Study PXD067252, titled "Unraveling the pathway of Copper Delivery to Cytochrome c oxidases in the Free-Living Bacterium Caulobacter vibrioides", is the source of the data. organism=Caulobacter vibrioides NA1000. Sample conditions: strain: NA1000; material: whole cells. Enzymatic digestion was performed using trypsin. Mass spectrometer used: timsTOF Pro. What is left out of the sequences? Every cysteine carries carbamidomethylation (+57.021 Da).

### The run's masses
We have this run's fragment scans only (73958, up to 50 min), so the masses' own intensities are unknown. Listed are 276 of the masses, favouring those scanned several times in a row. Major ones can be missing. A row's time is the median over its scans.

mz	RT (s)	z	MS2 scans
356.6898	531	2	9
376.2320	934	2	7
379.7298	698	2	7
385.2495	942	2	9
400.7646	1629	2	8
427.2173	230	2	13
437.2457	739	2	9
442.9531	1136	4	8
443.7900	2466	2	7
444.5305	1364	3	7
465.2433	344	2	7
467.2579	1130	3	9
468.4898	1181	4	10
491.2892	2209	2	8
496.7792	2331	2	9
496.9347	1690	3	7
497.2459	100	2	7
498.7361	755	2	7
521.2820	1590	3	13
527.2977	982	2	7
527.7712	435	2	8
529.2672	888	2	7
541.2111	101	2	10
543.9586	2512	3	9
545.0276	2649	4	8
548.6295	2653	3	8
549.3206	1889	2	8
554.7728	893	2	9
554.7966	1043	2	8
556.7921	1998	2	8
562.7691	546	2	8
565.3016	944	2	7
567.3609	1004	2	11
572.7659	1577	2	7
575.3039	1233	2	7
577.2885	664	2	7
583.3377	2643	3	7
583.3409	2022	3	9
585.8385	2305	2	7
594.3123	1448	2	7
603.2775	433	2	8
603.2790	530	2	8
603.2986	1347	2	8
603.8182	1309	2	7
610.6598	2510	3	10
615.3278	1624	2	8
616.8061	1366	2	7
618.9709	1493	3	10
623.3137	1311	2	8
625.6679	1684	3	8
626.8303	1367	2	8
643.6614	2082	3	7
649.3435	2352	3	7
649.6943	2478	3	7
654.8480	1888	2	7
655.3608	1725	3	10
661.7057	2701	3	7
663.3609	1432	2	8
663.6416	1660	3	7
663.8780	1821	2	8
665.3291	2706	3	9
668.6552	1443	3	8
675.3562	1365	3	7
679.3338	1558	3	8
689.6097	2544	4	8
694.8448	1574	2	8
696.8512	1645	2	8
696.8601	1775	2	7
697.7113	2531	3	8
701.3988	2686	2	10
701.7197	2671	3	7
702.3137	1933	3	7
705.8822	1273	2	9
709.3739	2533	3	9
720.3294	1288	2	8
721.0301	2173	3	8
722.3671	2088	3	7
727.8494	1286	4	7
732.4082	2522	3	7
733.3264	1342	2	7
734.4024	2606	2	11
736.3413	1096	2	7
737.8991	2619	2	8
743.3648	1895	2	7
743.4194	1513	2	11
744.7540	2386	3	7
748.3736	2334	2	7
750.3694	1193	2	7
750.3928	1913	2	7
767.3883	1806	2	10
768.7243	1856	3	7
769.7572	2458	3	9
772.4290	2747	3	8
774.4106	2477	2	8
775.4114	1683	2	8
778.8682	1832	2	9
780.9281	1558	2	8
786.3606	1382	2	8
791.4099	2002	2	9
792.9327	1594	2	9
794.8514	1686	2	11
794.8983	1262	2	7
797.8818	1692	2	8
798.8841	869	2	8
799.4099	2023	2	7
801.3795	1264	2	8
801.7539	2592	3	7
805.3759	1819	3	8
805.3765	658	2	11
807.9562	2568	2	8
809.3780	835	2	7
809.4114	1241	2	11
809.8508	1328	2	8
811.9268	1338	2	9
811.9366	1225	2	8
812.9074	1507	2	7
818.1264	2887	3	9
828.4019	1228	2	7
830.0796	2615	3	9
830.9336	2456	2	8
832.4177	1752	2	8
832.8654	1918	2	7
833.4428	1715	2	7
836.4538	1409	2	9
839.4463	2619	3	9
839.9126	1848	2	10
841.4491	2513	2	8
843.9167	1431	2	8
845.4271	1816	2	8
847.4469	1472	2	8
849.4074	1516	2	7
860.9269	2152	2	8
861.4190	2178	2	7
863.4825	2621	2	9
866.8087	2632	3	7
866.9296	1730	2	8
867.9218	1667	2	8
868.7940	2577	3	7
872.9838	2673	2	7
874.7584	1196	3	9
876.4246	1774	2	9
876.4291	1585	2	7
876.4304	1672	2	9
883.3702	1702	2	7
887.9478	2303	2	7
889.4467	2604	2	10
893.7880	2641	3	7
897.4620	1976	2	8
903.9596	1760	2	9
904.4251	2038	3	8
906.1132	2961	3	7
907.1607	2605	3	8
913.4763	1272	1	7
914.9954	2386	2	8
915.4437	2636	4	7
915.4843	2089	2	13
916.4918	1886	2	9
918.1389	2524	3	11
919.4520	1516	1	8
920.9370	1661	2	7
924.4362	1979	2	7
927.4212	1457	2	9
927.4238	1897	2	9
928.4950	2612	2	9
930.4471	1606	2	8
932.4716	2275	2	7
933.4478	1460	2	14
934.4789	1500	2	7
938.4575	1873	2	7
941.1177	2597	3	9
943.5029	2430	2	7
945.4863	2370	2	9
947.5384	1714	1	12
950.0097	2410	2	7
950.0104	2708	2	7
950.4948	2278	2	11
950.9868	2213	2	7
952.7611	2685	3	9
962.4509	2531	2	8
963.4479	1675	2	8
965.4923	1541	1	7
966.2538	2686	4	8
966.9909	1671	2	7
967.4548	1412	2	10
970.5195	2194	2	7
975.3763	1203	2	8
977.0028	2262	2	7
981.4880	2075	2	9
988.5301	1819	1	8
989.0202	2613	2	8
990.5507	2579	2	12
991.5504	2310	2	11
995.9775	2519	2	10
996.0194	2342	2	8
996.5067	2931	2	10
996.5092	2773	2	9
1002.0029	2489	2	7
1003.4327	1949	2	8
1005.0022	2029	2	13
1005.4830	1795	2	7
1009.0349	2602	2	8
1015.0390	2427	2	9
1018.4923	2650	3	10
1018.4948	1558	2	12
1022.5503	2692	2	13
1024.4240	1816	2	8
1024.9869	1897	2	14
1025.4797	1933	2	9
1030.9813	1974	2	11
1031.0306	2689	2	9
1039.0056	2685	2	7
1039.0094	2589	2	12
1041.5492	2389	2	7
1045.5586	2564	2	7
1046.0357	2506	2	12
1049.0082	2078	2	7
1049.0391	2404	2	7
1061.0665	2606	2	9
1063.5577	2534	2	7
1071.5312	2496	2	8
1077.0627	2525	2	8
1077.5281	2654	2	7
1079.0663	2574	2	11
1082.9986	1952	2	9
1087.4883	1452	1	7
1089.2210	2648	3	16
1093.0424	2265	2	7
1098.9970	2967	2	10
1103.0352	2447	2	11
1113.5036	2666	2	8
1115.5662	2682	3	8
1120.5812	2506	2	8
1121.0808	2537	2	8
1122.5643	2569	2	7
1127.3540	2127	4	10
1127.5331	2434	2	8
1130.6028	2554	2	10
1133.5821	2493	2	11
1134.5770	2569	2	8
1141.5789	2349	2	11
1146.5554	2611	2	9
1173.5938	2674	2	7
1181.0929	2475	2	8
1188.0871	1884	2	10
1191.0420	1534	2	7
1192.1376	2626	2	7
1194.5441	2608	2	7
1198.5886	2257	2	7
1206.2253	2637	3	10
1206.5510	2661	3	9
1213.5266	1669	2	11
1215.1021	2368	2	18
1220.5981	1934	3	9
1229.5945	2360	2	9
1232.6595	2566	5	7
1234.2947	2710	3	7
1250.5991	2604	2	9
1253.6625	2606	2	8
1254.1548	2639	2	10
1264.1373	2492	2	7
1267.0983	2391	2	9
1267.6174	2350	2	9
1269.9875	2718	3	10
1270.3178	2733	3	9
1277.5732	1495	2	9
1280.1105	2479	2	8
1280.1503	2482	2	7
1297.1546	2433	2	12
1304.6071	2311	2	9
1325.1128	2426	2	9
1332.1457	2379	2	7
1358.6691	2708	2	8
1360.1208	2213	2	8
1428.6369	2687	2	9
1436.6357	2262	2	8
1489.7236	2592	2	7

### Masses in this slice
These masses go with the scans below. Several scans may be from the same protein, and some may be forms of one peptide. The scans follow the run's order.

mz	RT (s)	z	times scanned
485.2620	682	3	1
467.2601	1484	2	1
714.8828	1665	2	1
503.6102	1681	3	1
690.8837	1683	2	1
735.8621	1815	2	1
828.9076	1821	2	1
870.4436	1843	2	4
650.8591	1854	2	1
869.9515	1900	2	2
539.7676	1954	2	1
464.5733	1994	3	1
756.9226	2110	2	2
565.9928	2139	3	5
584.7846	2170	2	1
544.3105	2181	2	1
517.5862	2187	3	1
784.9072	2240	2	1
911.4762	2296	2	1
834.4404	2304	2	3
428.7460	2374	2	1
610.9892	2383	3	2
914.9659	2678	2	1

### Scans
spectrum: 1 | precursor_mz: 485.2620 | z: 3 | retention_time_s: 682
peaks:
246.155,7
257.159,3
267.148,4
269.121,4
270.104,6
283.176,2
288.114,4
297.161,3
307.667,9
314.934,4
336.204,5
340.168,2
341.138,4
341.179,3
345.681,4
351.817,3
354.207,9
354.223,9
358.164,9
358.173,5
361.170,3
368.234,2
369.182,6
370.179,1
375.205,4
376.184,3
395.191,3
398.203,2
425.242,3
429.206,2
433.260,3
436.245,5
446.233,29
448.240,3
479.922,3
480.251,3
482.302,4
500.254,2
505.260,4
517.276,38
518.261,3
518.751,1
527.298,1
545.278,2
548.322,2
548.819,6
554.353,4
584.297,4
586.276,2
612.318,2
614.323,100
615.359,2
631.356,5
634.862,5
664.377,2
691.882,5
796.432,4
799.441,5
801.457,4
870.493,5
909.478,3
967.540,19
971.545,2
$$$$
Potential peptides:
1) ADTAKPAGKPAAEAR - 0.99
Fragment assignments:
- y2, 246.155
- y3, 375.205
- y4, 446.233
- y5, 517.276
- y6, 614.323
- y6^2, 307.667
- y8, 799.441
- y9, 870.493
- y10, 967.540
- y11^2, 548.322
- y14^2, 691.882
- b3, 288.114
- b6, 584.297
- y3-NH3, 358.173
- y4-NH3, 429.206
- y5-NH3, 500.254
- b3-H2O, 270.104
- int. AGK, 257.159
- int. GKP, 283.176

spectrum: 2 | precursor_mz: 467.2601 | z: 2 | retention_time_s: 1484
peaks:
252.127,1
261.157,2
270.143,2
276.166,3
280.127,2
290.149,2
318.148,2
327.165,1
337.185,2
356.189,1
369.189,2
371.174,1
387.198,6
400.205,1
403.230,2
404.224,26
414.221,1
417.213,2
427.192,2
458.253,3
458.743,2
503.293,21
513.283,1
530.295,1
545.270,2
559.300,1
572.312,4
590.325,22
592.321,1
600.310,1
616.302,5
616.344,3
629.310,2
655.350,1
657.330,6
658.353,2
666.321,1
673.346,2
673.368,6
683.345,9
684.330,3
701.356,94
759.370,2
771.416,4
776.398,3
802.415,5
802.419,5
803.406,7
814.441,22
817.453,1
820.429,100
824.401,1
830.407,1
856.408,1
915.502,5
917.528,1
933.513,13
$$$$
Potential peptides:
1) LFT[Dehydrated]SVQTR - 0.90
Fragment assignments:
- y2, 276.166
- y3, 404.224
- y4, 503.293
- y5, 590.325
- y6^2, 337.185
- y7, 820.429
- b2, 261.157
- b5, 530.295
- b6, 658.353
- y3-NH3, 387.198
- y5-H2O, 572.312
- y6-H2O, 655.350
- y7-H2O, 802.419
- y7-NH3, 803.406
- prec-H2O^2, 458.253
- prec-NH3^2, 458.743
- prec, 933.513
- int. T[Dehydrated]SV, 270.143
- int. FT[Dehydrated]SV, 417.213

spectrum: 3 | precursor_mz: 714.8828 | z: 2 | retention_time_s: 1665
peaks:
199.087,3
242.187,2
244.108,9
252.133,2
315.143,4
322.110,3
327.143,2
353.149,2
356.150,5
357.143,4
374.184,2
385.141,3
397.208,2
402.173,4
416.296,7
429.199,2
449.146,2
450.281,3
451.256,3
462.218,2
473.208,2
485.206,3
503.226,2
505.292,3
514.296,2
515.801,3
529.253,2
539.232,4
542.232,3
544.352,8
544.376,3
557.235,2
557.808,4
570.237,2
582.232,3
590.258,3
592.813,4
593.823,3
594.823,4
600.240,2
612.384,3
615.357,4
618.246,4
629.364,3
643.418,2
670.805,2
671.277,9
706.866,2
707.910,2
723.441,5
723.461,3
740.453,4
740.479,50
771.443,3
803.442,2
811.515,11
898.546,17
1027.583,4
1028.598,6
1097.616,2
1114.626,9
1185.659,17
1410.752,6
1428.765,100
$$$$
Potential peptides:
1) GWASESAPVGALRK - 0.99
Fragment assignments:
- y3, 416.296
- y5, 544.352
- y6, 643.418
- y7, 740.479
- y8, 811.515
- y9, 898.546
- y10, 1027.583
- y10^2, 514.296
- y11, 1114.626
- y11^2, 557.808
- y12, 1185.659
- b2, 244.108
- b3, 315.143
- b4, 402.173
- b6, 618.246
- y7-NH3, 723.461
- y10-H2O^2, 505.292
- y11-NH3, 1097.616
- b6-H2O, 600.240
- b7-H2O, 671.277
- a6, 590.258

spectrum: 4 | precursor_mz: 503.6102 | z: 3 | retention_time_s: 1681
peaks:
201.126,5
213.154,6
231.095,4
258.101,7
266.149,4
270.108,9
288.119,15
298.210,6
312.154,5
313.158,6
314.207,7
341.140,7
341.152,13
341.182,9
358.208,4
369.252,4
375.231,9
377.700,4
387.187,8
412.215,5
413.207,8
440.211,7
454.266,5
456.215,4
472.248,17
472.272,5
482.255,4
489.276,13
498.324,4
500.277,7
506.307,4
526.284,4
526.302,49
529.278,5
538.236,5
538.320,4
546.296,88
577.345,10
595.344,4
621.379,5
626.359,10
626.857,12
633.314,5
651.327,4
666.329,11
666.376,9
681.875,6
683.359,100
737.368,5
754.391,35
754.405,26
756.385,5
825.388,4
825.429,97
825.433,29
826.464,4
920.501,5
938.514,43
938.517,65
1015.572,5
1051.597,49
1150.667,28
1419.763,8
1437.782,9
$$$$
Potential peptides:
1) AGETVLIAAHGNSLR - 0.99
Fragment assignments:
- y3, 375.231
- y4, 489.276
- y5, 546.296
- y6, 683.359
- y7, 754.391
- y7^2, 377.700
- y8, 825.433
- y9, 938.517
- y10, 1051.597
- y10^2, 526.302
- y11, 1150.667
- y12^2, 626.359
- y14, 1437.782
- b9, 826.464
- y3-NH3, 358.208
- y4-NH3, 472.248
- y5-NH3, 529.278
- y6-NH3, 666.329
- y7-NH3, 737.368
- y9-H2O, 920.501
- y13-H2O^2, 681.875
- y14-H2O, 1419.763
- b4-H2O, 341.140
- b5-H2O, 440.211
- b7-H2O, 666.376
- int. ET, 231.095
- int. GET-H2O, 270.108
- int. GET, 288.119
- int. LIA, 298.210
- int. TVL, 314.207
- int. GETV, 387.187
- y12^2 M+1, 626.857

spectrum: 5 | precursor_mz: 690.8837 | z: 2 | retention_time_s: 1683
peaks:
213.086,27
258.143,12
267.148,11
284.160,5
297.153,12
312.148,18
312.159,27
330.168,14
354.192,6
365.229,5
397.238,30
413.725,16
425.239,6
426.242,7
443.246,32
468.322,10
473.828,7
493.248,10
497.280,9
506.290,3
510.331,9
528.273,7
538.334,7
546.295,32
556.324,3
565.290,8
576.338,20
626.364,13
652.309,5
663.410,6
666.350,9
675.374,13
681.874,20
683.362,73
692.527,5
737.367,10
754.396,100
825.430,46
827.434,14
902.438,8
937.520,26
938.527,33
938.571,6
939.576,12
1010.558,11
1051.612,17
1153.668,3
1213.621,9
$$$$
Relative to scan 4, this peptide measures about 128.06 Da lighter. Shared peaks include that scan's y5, y6, y7, y8, y9, y10 and y12^2.
Potential peptides:
1) ETVLIAAHGNSLR - 0.99
Fragment assignments:
- y5, 546.295
- y6, 683.362
- y7, 754.396
- y8, 825.430
- y9, 938.527
- y10, 1051.612
- y12^2, 626.364
- b3, 330.168
- b4, 443.246
- b5, 556.324
- y7-NH3, 737.367
- b2-H2O, 213.086
- b3-H2O, 312.159
- b4-H2O, 425.239
- b5-H2O, 538.334
- prec-H2O^2, 681.874

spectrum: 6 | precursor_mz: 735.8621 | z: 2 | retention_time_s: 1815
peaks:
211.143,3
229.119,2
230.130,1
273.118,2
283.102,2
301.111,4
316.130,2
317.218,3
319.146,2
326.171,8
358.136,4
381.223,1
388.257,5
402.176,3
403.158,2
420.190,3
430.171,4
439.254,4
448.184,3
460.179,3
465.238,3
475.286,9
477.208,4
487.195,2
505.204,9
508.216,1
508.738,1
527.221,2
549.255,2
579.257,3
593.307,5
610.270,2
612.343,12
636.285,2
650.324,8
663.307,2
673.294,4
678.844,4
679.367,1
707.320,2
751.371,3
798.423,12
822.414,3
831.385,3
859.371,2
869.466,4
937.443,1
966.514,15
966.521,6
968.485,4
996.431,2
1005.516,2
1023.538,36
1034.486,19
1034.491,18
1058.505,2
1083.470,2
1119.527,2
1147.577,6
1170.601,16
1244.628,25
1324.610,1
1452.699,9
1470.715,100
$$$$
Potential peptides:
1) GGGEFGPAWHSAGLK - 0.99
Fragment assignments:
- y3, 317.218
- y4, 388.257
- y5, 475.286
- y6, 612.343
- y7, 798.423
- y8, 869.466
- y9, 966.514
- y10, 1023.538
- y11, 1170.601
- y12^2, 650.324
- y13^2, 678.844
- b4, 301.111
- b5, 448.184
- b6, 505.204
- b8, 673.294
- b9, 859.371
- b10, 996.431
- b11, 1083.470
- b14, 1324.610
- y10-H2O, 1005.516
- b4-H2O, 283.102
- b5-H2O, 430.171
- b6-H2O, 487.195
- a4, 273.118
- a5, 420.190
- a6, 477.208
- prec, 1470.715

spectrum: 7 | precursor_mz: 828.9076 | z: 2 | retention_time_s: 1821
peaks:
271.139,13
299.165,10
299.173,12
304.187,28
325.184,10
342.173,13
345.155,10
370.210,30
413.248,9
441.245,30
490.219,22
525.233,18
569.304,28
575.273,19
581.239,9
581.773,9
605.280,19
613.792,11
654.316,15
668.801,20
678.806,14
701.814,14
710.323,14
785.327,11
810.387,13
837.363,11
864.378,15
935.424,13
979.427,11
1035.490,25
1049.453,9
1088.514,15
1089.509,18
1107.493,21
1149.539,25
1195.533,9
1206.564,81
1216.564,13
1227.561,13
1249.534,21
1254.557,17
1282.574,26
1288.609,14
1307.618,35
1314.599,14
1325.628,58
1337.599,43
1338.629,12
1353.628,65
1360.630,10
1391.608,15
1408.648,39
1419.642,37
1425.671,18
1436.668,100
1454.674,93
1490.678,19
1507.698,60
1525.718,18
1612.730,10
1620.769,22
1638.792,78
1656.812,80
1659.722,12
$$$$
Potential peptides: unassigned

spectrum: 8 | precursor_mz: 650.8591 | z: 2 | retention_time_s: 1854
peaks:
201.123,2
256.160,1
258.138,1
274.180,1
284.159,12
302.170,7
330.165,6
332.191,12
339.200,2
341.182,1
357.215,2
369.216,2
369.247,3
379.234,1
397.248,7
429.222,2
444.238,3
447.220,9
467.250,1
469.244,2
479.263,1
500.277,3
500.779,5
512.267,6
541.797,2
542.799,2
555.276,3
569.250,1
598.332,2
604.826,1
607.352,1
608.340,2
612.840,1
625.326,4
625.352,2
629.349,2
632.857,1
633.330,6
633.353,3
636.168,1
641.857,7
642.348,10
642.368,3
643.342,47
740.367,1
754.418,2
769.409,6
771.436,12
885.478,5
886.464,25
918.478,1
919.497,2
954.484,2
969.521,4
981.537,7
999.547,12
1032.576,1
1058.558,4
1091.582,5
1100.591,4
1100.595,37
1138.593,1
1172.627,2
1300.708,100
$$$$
Potential peptides: no reliable match

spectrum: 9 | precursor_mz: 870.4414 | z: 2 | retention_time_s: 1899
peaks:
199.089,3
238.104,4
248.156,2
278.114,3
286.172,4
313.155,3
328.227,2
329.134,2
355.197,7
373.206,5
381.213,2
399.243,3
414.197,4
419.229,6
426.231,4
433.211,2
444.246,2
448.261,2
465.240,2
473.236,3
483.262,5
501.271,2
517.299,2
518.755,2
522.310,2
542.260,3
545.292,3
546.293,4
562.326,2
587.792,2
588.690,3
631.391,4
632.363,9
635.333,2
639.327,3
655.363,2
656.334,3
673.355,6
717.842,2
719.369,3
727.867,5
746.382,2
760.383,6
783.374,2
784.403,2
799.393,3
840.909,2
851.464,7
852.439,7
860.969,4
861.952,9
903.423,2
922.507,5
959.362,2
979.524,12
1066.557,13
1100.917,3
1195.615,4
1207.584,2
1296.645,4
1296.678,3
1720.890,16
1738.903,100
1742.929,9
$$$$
Potential peptides:
1) TALSATQ[Deamidated]SGAGYVLNGTK - 0.95
Fragment assignments:
- y2, 248.156
- y4, 419.229
- y8, 851.464
- y9, 922.507
- y10, 979.524
- y11, 1066.557
- y12, 1195.615
- y13, 1296.645
- y15^2, 727.867
- y16^2, 784.403
- b3, 286.172
- b4, 373.206
- b5, 444.246
- b6, 545.292
- b4-H2O, 355.197
- b5-H2O, 426.231
- b7-H2O, 656.334
- a6, 517.299

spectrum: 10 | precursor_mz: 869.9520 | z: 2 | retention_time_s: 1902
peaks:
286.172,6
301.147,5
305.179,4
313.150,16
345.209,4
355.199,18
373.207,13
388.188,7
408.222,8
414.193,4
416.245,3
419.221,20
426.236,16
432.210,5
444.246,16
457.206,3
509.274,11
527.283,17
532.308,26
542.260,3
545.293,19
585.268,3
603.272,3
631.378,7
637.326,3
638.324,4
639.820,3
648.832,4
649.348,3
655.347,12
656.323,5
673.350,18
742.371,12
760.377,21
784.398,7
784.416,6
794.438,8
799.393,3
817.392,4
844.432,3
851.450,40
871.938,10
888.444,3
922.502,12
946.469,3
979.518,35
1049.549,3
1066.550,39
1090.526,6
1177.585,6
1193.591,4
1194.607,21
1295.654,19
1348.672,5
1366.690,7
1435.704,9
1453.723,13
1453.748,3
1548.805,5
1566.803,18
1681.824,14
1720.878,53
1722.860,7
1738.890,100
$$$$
Relative to scan 9, this peptide measures about 0.98 Da lighter. The peaks in common include scan 9's b4, b5, b6, y4, y8, y9, y10 and y11. Moved by the same mass: scan 9's y13 to 1295.654.
Potential peptides:
1) TALSATQSGAGYVLNGTK - 0.99
Fragment assignments:
- y3, 305.179
- y4, 419.221
- y5, 532.308
- y6, 631.378
- y7, 794.438
- y8, 851.450
- y9, 922.502
- y10, 979.518
- y11, 1066.550
- y12, 1194.607
- y13, 1295.654
- y14, 1366.690
- y15, 1453.723
- y16, 1566.803
- b3, 286.172
- b4, 373.207
- b5, 444.246
- b6, 545.293
- b7, 673.350
- b8, 760.377
- b9, 817.392
- b10, 888.444
- y12-NH3, 1177.585
- y13-NH3^2, 639.820
- y14-H2O, 1348.672
- y15-H2O, 1435.704
- y16-H2O, 1548.805
- b4-H2O, 355.199
- b5-H2O, 426.236
- b6-H2O, 527.283
- b7-H2O, 655.347
- b7-NH3, 656.323
- b8-H2O, 742.371
- b9-H2O, 799.393
- b12-H2O, 1090.526
- a4, 345.209
- prec, 1738.890

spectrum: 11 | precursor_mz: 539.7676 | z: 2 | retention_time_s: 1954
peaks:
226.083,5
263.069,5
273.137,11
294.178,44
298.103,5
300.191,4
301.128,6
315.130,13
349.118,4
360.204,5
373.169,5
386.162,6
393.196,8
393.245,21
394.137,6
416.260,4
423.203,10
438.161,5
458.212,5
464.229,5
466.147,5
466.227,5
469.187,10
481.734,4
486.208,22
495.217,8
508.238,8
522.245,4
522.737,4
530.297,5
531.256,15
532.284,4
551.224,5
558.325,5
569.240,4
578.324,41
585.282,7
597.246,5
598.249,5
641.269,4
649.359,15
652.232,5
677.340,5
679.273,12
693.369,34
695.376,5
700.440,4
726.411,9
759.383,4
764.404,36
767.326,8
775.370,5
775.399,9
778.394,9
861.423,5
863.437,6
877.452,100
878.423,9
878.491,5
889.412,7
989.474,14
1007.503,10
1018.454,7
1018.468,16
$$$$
Potential peptides:
1) AENANWVFK - 0.99
Fragment assignments:
- y2, 294.178
- y3, 393.245
- y5, 693.369
- y6, 764.404
- y8, 1007.503
- b3, 315.130
- b4, 386.162
- y7-NH3, 861.423
- y8-H2O, 989.474
- b3-NH3, 298.103
- prec-NH3^2, 531.256
- int. NANW, 486.208

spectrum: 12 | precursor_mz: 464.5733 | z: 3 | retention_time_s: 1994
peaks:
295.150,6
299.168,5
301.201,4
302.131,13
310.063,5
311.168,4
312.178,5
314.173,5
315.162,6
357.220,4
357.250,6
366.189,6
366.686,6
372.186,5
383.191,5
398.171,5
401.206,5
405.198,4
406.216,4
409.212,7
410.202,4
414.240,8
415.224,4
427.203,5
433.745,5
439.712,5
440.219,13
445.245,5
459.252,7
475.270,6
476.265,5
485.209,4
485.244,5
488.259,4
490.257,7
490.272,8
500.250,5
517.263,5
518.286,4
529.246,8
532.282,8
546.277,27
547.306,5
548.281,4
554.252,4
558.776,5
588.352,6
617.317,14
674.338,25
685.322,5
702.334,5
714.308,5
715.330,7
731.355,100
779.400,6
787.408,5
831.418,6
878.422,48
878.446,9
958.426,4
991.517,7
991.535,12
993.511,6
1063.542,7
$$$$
Potential peptides:
1) VTEALFGGASFHR - 0.99
Fragment assignments:
- y2, 312.178
- y3, 459.252
- y4, 546.277
- y5, 617.317
- y6, 674.338
- y7, 731.355
- y7^2, 366.189
- y8, 878.422
- y8^2, 439.712
- y9, 991.517
- b4, 401.206
- y2-NH3, 295.150
- y4-NH3, 529.246
- b4-H2O, 383.191
- int. EAL, 314.173

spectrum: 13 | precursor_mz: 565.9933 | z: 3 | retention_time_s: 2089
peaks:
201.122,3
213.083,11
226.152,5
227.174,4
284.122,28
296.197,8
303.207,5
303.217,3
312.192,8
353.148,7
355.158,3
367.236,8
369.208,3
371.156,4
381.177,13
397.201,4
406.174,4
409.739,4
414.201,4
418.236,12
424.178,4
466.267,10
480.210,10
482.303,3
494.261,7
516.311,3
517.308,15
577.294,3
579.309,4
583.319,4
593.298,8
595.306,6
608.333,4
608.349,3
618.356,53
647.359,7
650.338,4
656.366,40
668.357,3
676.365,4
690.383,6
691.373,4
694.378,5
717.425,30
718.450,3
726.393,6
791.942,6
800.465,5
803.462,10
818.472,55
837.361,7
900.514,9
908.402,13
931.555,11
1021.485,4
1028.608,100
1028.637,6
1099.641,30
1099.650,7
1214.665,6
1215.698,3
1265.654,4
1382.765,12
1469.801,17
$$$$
Potential peptides:
1) LLSAPDAPITVTVDRK - 0.65
2) LISAPDAPITVTVDRK - 0.30
The sequence fits with Ile and with Leu.
Fragment assignments (best match):
- y2, 303.217
- y3, 418.236
- y4, 517.308
- y5, 618.356
- y6, 717.425
- y7, 818.472
- y7^2, 409.739
- y8, 931.555
- y9, 1028.608
- y10, 1099.650
- y11, 1214.665
- y12^2, 656.366
- y13, 1382.765
- y14, 1469.801
- y15^2, 791.942
- b2, 227.174
- b7, 668.357
- y7-H2O, 800.465
- y12-H2O^2, 647.359
- y14-H2O^2, 726.393
- b3-H2O, 296.197
- b4-H2O, 367.236
- b6-H2O, 579.309
- int. LS, 201.122
- int. APD, 284.122
- int. PIT, 312.192
- int. APDA, 355.158
- int. SAPD, 371.156
- int. PDAP, 381.177
- int. PDAPI, 494.261
- int. PDAPIT, 595.306

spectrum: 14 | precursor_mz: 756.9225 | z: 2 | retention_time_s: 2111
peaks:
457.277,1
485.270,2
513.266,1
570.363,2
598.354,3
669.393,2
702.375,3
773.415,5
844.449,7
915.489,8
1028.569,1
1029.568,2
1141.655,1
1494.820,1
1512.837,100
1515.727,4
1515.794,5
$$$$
Potential peptides:
1) KGGELIAAAGIEIDR - 0.90
Fragment assignments:
- y6, 702.375
- y7, 773.415
- y8, 844.449
- y9, 915.489
- y10, 1028.569
- y11, 1141.655
- b5, 485.270
- b6, 598.354
- b7, 669.393
- a5, 457.277
- a6, 570.363
- prec, 1512.837
- y10 M+1, 1029.568

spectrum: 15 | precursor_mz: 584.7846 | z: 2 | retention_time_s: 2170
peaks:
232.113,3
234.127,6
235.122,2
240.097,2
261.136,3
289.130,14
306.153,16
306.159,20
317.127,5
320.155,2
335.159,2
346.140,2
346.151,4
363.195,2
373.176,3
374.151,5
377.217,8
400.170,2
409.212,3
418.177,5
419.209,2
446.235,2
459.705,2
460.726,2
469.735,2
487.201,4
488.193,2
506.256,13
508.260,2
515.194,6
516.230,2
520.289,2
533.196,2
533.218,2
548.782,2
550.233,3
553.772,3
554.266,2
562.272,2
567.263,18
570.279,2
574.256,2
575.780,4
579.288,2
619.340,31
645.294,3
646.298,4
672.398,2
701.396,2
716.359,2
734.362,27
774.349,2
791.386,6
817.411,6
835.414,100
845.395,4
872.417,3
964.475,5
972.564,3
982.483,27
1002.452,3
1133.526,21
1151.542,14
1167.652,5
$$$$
Potential peptides:
1) WFTDLETTR - 0.99
Fragment assignments:
- y3, 377.217
- y4, 506.256
- y5, 619.340
- y6, 734.362
- y7, 835.414
- y8, 982.483
- b4, 550.233
- y6-H2O, 716.359
- y7-H2O, 817.411
- y8-H2O, 964.475
- b6-H2O, 774.349
- a2, 306.159
- prec-H2O^2, 575.780

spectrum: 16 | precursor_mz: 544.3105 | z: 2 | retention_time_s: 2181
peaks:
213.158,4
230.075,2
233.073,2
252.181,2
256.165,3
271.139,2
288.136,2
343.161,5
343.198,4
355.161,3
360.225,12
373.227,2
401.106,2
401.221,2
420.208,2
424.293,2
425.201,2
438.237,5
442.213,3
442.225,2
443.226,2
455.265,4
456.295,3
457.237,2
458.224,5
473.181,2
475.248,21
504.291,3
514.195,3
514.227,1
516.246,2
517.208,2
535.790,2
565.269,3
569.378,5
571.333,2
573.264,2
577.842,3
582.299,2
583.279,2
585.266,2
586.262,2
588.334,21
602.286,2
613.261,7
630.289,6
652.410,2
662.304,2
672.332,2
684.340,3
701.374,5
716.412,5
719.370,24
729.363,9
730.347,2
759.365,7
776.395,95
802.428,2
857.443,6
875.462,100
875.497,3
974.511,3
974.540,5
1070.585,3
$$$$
Potential peptides:
1) LVVGMLDNVK - 0.99
Fragment assignments:
- y3, 360.225
- y4, 475.248
- y5, 588.334
- y6, 719.370
- y7, 776.395
- y8, 875.462
- y8^2, 438.237
- y9, 974.540
- b2, 213.158
- y3-NH3, 343.198
- y4-H2O, 457.237
- y4-NH3, 458.224
- y6-H2O, 701.374
- y7-NH3, 759.365
- y8-H2O, 857.443
- prec-NH3^2, 535.790
- int. DN, 230.075
- int. VVG, 256.165
- int. VGM, 288.136
- int. LDN, 343.161
- int. VGML, 401.221
- int. LDNV, 442.225

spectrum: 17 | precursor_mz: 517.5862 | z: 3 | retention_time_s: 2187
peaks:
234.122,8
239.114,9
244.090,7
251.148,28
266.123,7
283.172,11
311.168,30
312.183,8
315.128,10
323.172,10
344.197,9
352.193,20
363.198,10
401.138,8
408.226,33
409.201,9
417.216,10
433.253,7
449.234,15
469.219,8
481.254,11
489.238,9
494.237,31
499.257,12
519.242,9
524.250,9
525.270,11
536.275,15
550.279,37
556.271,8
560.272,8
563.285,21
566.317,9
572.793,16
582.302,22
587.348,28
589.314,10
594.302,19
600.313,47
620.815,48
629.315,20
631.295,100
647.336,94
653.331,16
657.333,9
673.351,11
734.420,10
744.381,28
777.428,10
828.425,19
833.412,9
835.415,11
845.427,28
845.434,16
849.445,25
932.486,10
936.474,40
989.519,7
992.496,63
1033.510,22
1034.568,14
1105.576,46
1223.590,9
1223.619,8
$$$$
Potential peptides:
1) MNEALFTIHMTSR - 0.99
Fragment assignments:
- y3, 363.198
- y4, 494.237
- y5, 631.295
- y6, 744.381
- y7, 845.427
- y8, 992.496
- y9, 1105.576
- y11^2, 653.331
- int. NEA, 315.128

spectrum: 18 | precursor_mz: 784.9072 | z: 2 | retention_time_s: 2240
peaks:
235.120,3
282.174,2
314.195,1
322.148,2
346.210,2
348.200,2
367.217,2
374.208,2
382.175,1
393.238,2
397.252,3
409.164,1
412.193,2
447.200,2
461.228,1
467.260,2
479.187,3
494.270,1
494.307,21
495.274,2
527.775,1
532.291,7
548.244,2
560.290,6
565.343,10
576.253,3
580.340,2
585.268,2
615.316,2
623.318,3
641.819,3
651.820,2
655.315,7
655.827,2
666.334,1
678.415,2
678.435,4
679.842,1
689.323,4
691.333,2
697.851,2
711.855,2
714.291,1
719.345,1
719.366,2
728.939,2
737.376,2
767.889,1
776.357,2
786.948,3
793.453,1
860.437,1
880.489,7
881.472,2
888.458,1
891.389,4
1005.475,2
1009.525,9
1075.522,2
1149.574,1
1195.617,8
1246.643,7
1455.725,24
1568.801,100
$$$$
Potential peptides:
1) LPYWESDIAPHLK - 0.99
Fragment assignments:
- y3, 397.252
- y4, 494.307
- y5, 565.343
- y6, 678.435
- y7, 793.453
- y8, 880.489
- y9, 1009.525
- y10, 1195.617
- y11^2, 679.842
- y12, 1455.725
- b3, 374.208
- b4, 560.290
- b5, 689.323
- b6, 776.357
- b7, 891.389
- b9, 1075.522
- b11^2, 655.315
- b12^2, 711.855
- y12-H2O^2, 719.366
- a3, 346.210
- a4, 532.291
- prec, 1568.801
- int. PHL, 348.200
- int. PYW, 447.200

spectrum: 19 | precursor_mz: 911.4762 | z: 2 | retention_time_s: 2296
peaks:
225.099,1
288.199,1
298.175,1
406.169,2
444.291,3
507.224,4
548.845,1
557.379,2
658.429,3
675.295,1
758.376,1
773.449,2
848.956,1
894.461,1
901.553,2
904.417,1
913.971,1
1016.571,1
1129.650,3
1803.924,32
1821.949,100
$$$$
Potential peptides:
1) QNYTWLDKDTLLVGR - 0.90
Fragment assignments:
- y4, 444.291
- y5, 557.379
- y6, 658.429
- y7, 773.449
- y8, 901.553
- y9, 1016.571
- y10, 1129.650
- b3, 406.169
- b4, 507.224
- b2-H2O, 225.099
- b5-H2O, 675.295
- prec, 1821.949

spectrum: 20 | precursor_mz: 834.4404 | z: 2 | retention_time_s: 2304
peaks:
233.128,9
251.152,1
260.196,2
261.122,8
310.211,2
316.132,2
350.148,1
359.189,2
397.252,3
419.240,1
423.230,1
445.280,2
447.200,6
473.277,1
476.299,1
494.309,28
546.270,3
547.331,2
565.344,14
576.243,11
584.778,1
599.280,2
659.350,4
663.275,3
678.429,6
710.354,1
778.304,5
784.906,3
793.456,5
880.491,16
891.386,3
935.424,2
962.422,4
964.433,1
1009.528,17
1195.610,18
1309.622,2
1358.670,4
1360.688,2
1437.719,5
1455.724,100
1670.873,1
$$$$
Compared with scan 18, the neutral mass is about 99.07 Da heavier. The peaks in common include scan 18's y4, y5, y6, y7, y8, y9, y10 and y12. Shifted by that mass: that scan's b3 to 473.277 (b4 here), b4 to 659.350 (b5 here).
Potential peptides:
1) VLPYWESDIAPHLK - 0.99
Fragment assignments:
- y2, 260.196
- y3, 397.252
- y4, 494.309
- y5, 565.344
- y6, 678.429
- y7, 793.456
- y8, 880.491
- y9, 1009.528
- y10, 1195.610
- y11, 1358.670
- y12, 1455.724
- y13^2, 784.906
- b3, 310.211
- b4, 473.277
- b5, 659.350
- y4-H2O, 476.299
- y12-H2O, 1437.719
- a4, 445.280
- int. PY-CO, 233.128
- int. HL, 251.152
- int. PY, 261.122
- int. YW, 350.148
- int. IAPH, 419.240
- int. PYW, 447.200
- int. PYWE, 576.243
- int. PYWES, 663.275
- int. PYWESD, 778.304

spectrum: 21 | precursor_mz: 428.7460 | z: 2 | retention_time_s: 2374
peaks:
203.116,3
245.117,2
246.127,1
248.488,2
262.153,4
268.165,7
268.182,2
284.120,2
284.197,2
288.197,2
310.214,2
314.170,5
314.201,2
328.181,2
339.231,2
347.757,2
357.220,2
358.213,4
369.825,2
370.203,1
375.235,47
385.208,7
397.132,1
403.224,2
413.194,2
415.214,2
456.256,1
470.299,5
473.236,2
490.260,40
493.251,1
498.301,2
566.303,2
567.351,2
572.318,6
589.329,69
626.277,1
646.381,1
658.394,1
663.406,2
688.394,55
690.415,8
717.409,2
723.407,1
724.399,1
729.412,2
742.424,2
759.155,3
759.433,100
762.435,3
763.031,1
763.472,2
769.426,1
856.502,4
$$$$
Potential peptides:
1) LPGVSIDR - 0.30
Fragment assignments:
- y3, 403.224
- y4, 490.260
- y5, 589.329
- b3, 268.165
- b6, 567.351
- y4-NH3, 473.236
- int. VSID, 415.214

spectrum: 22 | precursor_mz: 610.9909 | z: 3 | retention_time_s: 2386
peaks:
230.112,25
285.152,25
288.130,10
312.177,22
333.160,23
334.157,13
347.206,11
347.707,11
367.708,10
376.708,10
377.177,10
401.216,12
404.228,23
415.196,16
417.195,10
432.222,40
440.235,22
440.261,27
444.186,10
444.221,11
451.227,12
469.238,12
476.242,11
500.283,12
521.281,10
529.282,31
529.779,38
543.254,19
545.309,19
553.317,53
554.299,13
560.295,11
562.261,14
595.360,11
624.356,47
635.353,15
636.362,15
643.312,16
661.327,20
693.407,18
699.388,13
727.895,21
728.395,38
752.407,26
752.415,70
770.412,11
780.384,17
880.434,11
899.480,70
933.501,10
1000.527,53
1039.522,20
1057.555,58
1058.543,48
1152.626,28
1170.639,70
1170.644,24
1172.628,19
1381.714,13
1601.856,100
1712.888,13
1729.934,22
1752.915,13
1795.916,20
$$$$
Potential peptides:
1) TQFGQVIGTFQALQHR - 0.99
Fragment assignments:
- y2, 312.177
- y3, 440.235
- y4, 553.317
- y5, 624.356
- y6, 752.415
- y6^2, 376.708
- y7, 899.480
- y8, 1000.527
- y9, 1057.555
- y9^2, 529.282
- y10, 1170.639
- y11^2, 635.353
- y12^2, 699.388
- y13^2, 727.895
- y14, 1601.856
- y15, 1729.934
- b2, 230.112
- b3, 377.177
- b5, 562.261
- b6, 661.327
- y10-H2O, 1152.626
- y15-NH3, 1712.888
- b6-H2O, 643.312
- int. FGQV, 432.222
- y9^2 M+1, 529.779

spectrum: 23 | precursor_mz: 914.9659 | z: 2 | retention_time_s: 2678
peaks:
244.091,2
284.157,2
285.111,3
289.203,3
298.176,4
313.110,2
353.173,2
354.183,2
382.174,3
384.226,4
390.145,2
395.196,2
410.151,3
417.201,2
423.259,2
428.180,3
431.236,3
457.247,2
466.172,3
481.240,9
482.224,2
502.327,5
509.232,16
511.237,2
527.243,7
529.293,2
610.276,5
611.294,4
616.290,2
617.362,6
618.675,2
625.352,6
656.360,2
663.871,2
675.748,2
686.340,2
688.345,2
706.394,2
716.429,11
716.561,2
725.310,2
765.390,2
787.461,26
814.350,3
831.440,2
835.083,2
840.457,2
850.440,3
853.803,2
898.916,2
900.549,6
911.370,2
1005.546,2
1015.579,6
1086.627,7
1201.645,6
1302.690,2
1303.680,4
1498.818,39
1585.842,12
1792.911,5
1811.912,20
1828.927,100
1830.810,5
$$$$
Potential peptides:
1) EGGSPVTDADLAVDTLLR - 0.99
Fragment assignments:
- y4, 502.327
- y5, 617.362
- y6, 716.429
- y7, 787.461
- y8, 900.549
- y9, 1015.579
- y10, 1086.627
- y11, 1201.645
- y12, 1302.690
- y14, 1498.818
- y15, 1585.842
- y17^2, 850.440
- b3, 244.091
- b5, 428.180
- b6, 527.243
- b9, 814.350
- b4-H2O, 313.110
- b6-H2O, 509.232
- b7-H2O, 610.276
- b8-H2O, 725.310
- b10-H2O, 911.370
- prec, 1828.927
- int. PVT, 298.176

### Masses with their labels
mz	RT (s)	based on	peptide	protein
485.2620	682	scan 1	ADTAKPAGKPAAEAR	Serine protease, peptidase family S9A (A0A0H3CD87)
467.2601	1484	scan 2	LFT[Dehydrated]SVQTR	gpmA
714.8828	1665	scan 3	GWASESAPVGALRK	Acyl-CoA dehydrogenase, short-chain specific (A0A0H3C889)
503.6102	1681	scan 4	AGETVLIAAHGNSLR	gpmA
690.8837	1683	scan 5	ETVLIAAHGNSLR	gpmA
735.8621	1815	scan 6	GGGEFGPAWHSAGLK	Serine protease, peptidase family S9A (A0A0H3CD87)
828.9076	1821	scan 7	not assigned	-
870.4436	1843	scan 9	TALSATQ[Deamidated]SGAGYVLNGTK	Acyl-CoA dehydrogenase, short-chain specific (A0A0H3C889)
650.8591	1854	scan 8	not assigned	-
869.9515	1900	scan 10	TALSATQSGAGYVLNGTK	Acyl-CoA dehydrogenase, short-chain specific (A0A0H3C889)
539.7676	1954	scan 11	AENANWVFK	Serine protease, peptidase family S9A (A0A0H3CD87)
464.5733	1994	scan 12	VTEALFGGASFHR	Acyl-CoA dehydrogenase, short-chain specific (A0A0H3C889)
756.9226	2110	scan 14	KGGELIAAAGIEIDR	gpmA
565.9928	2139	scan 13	LLSAPDAPITVTVDRK (I or L uncertain)	Nucleotidyltransferase family protein (A0A0H3C7D9)
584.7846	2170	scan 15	WFTDLETTR	Acyl-CoA dehydrogenase, short-chain specific (A0A0H3C889)
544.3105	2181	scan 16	LVVGMLDNVK	Serine protease, peptidase family S9A (A0A0H3CD87)
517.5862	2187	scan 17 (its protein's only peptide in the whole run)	MNEALFTIHMTSR	Transmembrane protein (A0A0H3C3W3) (rests on one peptide)
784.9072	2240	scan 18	LPYWESDIAPHLK	gpmA
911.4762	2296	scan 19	QNYTWLDKDTLLVGR	Serine protease, peptidase family S9A (A0A0H3CD87)
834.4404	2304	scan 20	VLPYWESDIAPHLK	gpmA
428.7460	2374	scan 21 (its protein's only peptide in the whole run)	LPGVSIDR (only a guess)	TonB-dependent receptor plug domain-containing protein (A0A258D8L4), if the peptide is right (rests on one peptide)
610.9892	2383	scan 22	TQFGQVIGTFQALQHR	Acyl-CoA dehydrogenase, short-chain specific (A0A0H3C889)
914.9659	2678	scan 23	EGGSPVTDADLAVDTLLR	3'-phosphoadenosine-5'-phosphosulfate (PAPS) 3'-phosphatase family protein (A0A0H3C399)

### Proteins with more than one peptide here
- Scans 1, 6, 11, 16 and 19: 5 peptides of Serine protease, peptidase family S9A (CCNA_03802, A0A0H3CD87). These scans cover residues 23-37, 150-158, 206-220, 373-382 and 529-543 of its 718 residues.
- Scans 2, 4, 5, 14, 18 and 20: 6 peptides of 2,3-bisphosphoglycerate-dependent phosphoglycerate mutase (gpmA, B8GYN6). These scans cover residues 38-60 and 156-184 of its 237 residues.
- Scans 3, 9, 10, 12, 15 and 22: 5 peptides of Acyl-CoA dehydrogenase, short-chain specific (CCNA_02129, A0A0H3C889). These scans cover residues 17-30, 137-154, 267-282, 286-294 and 356-368 of its 377 residues.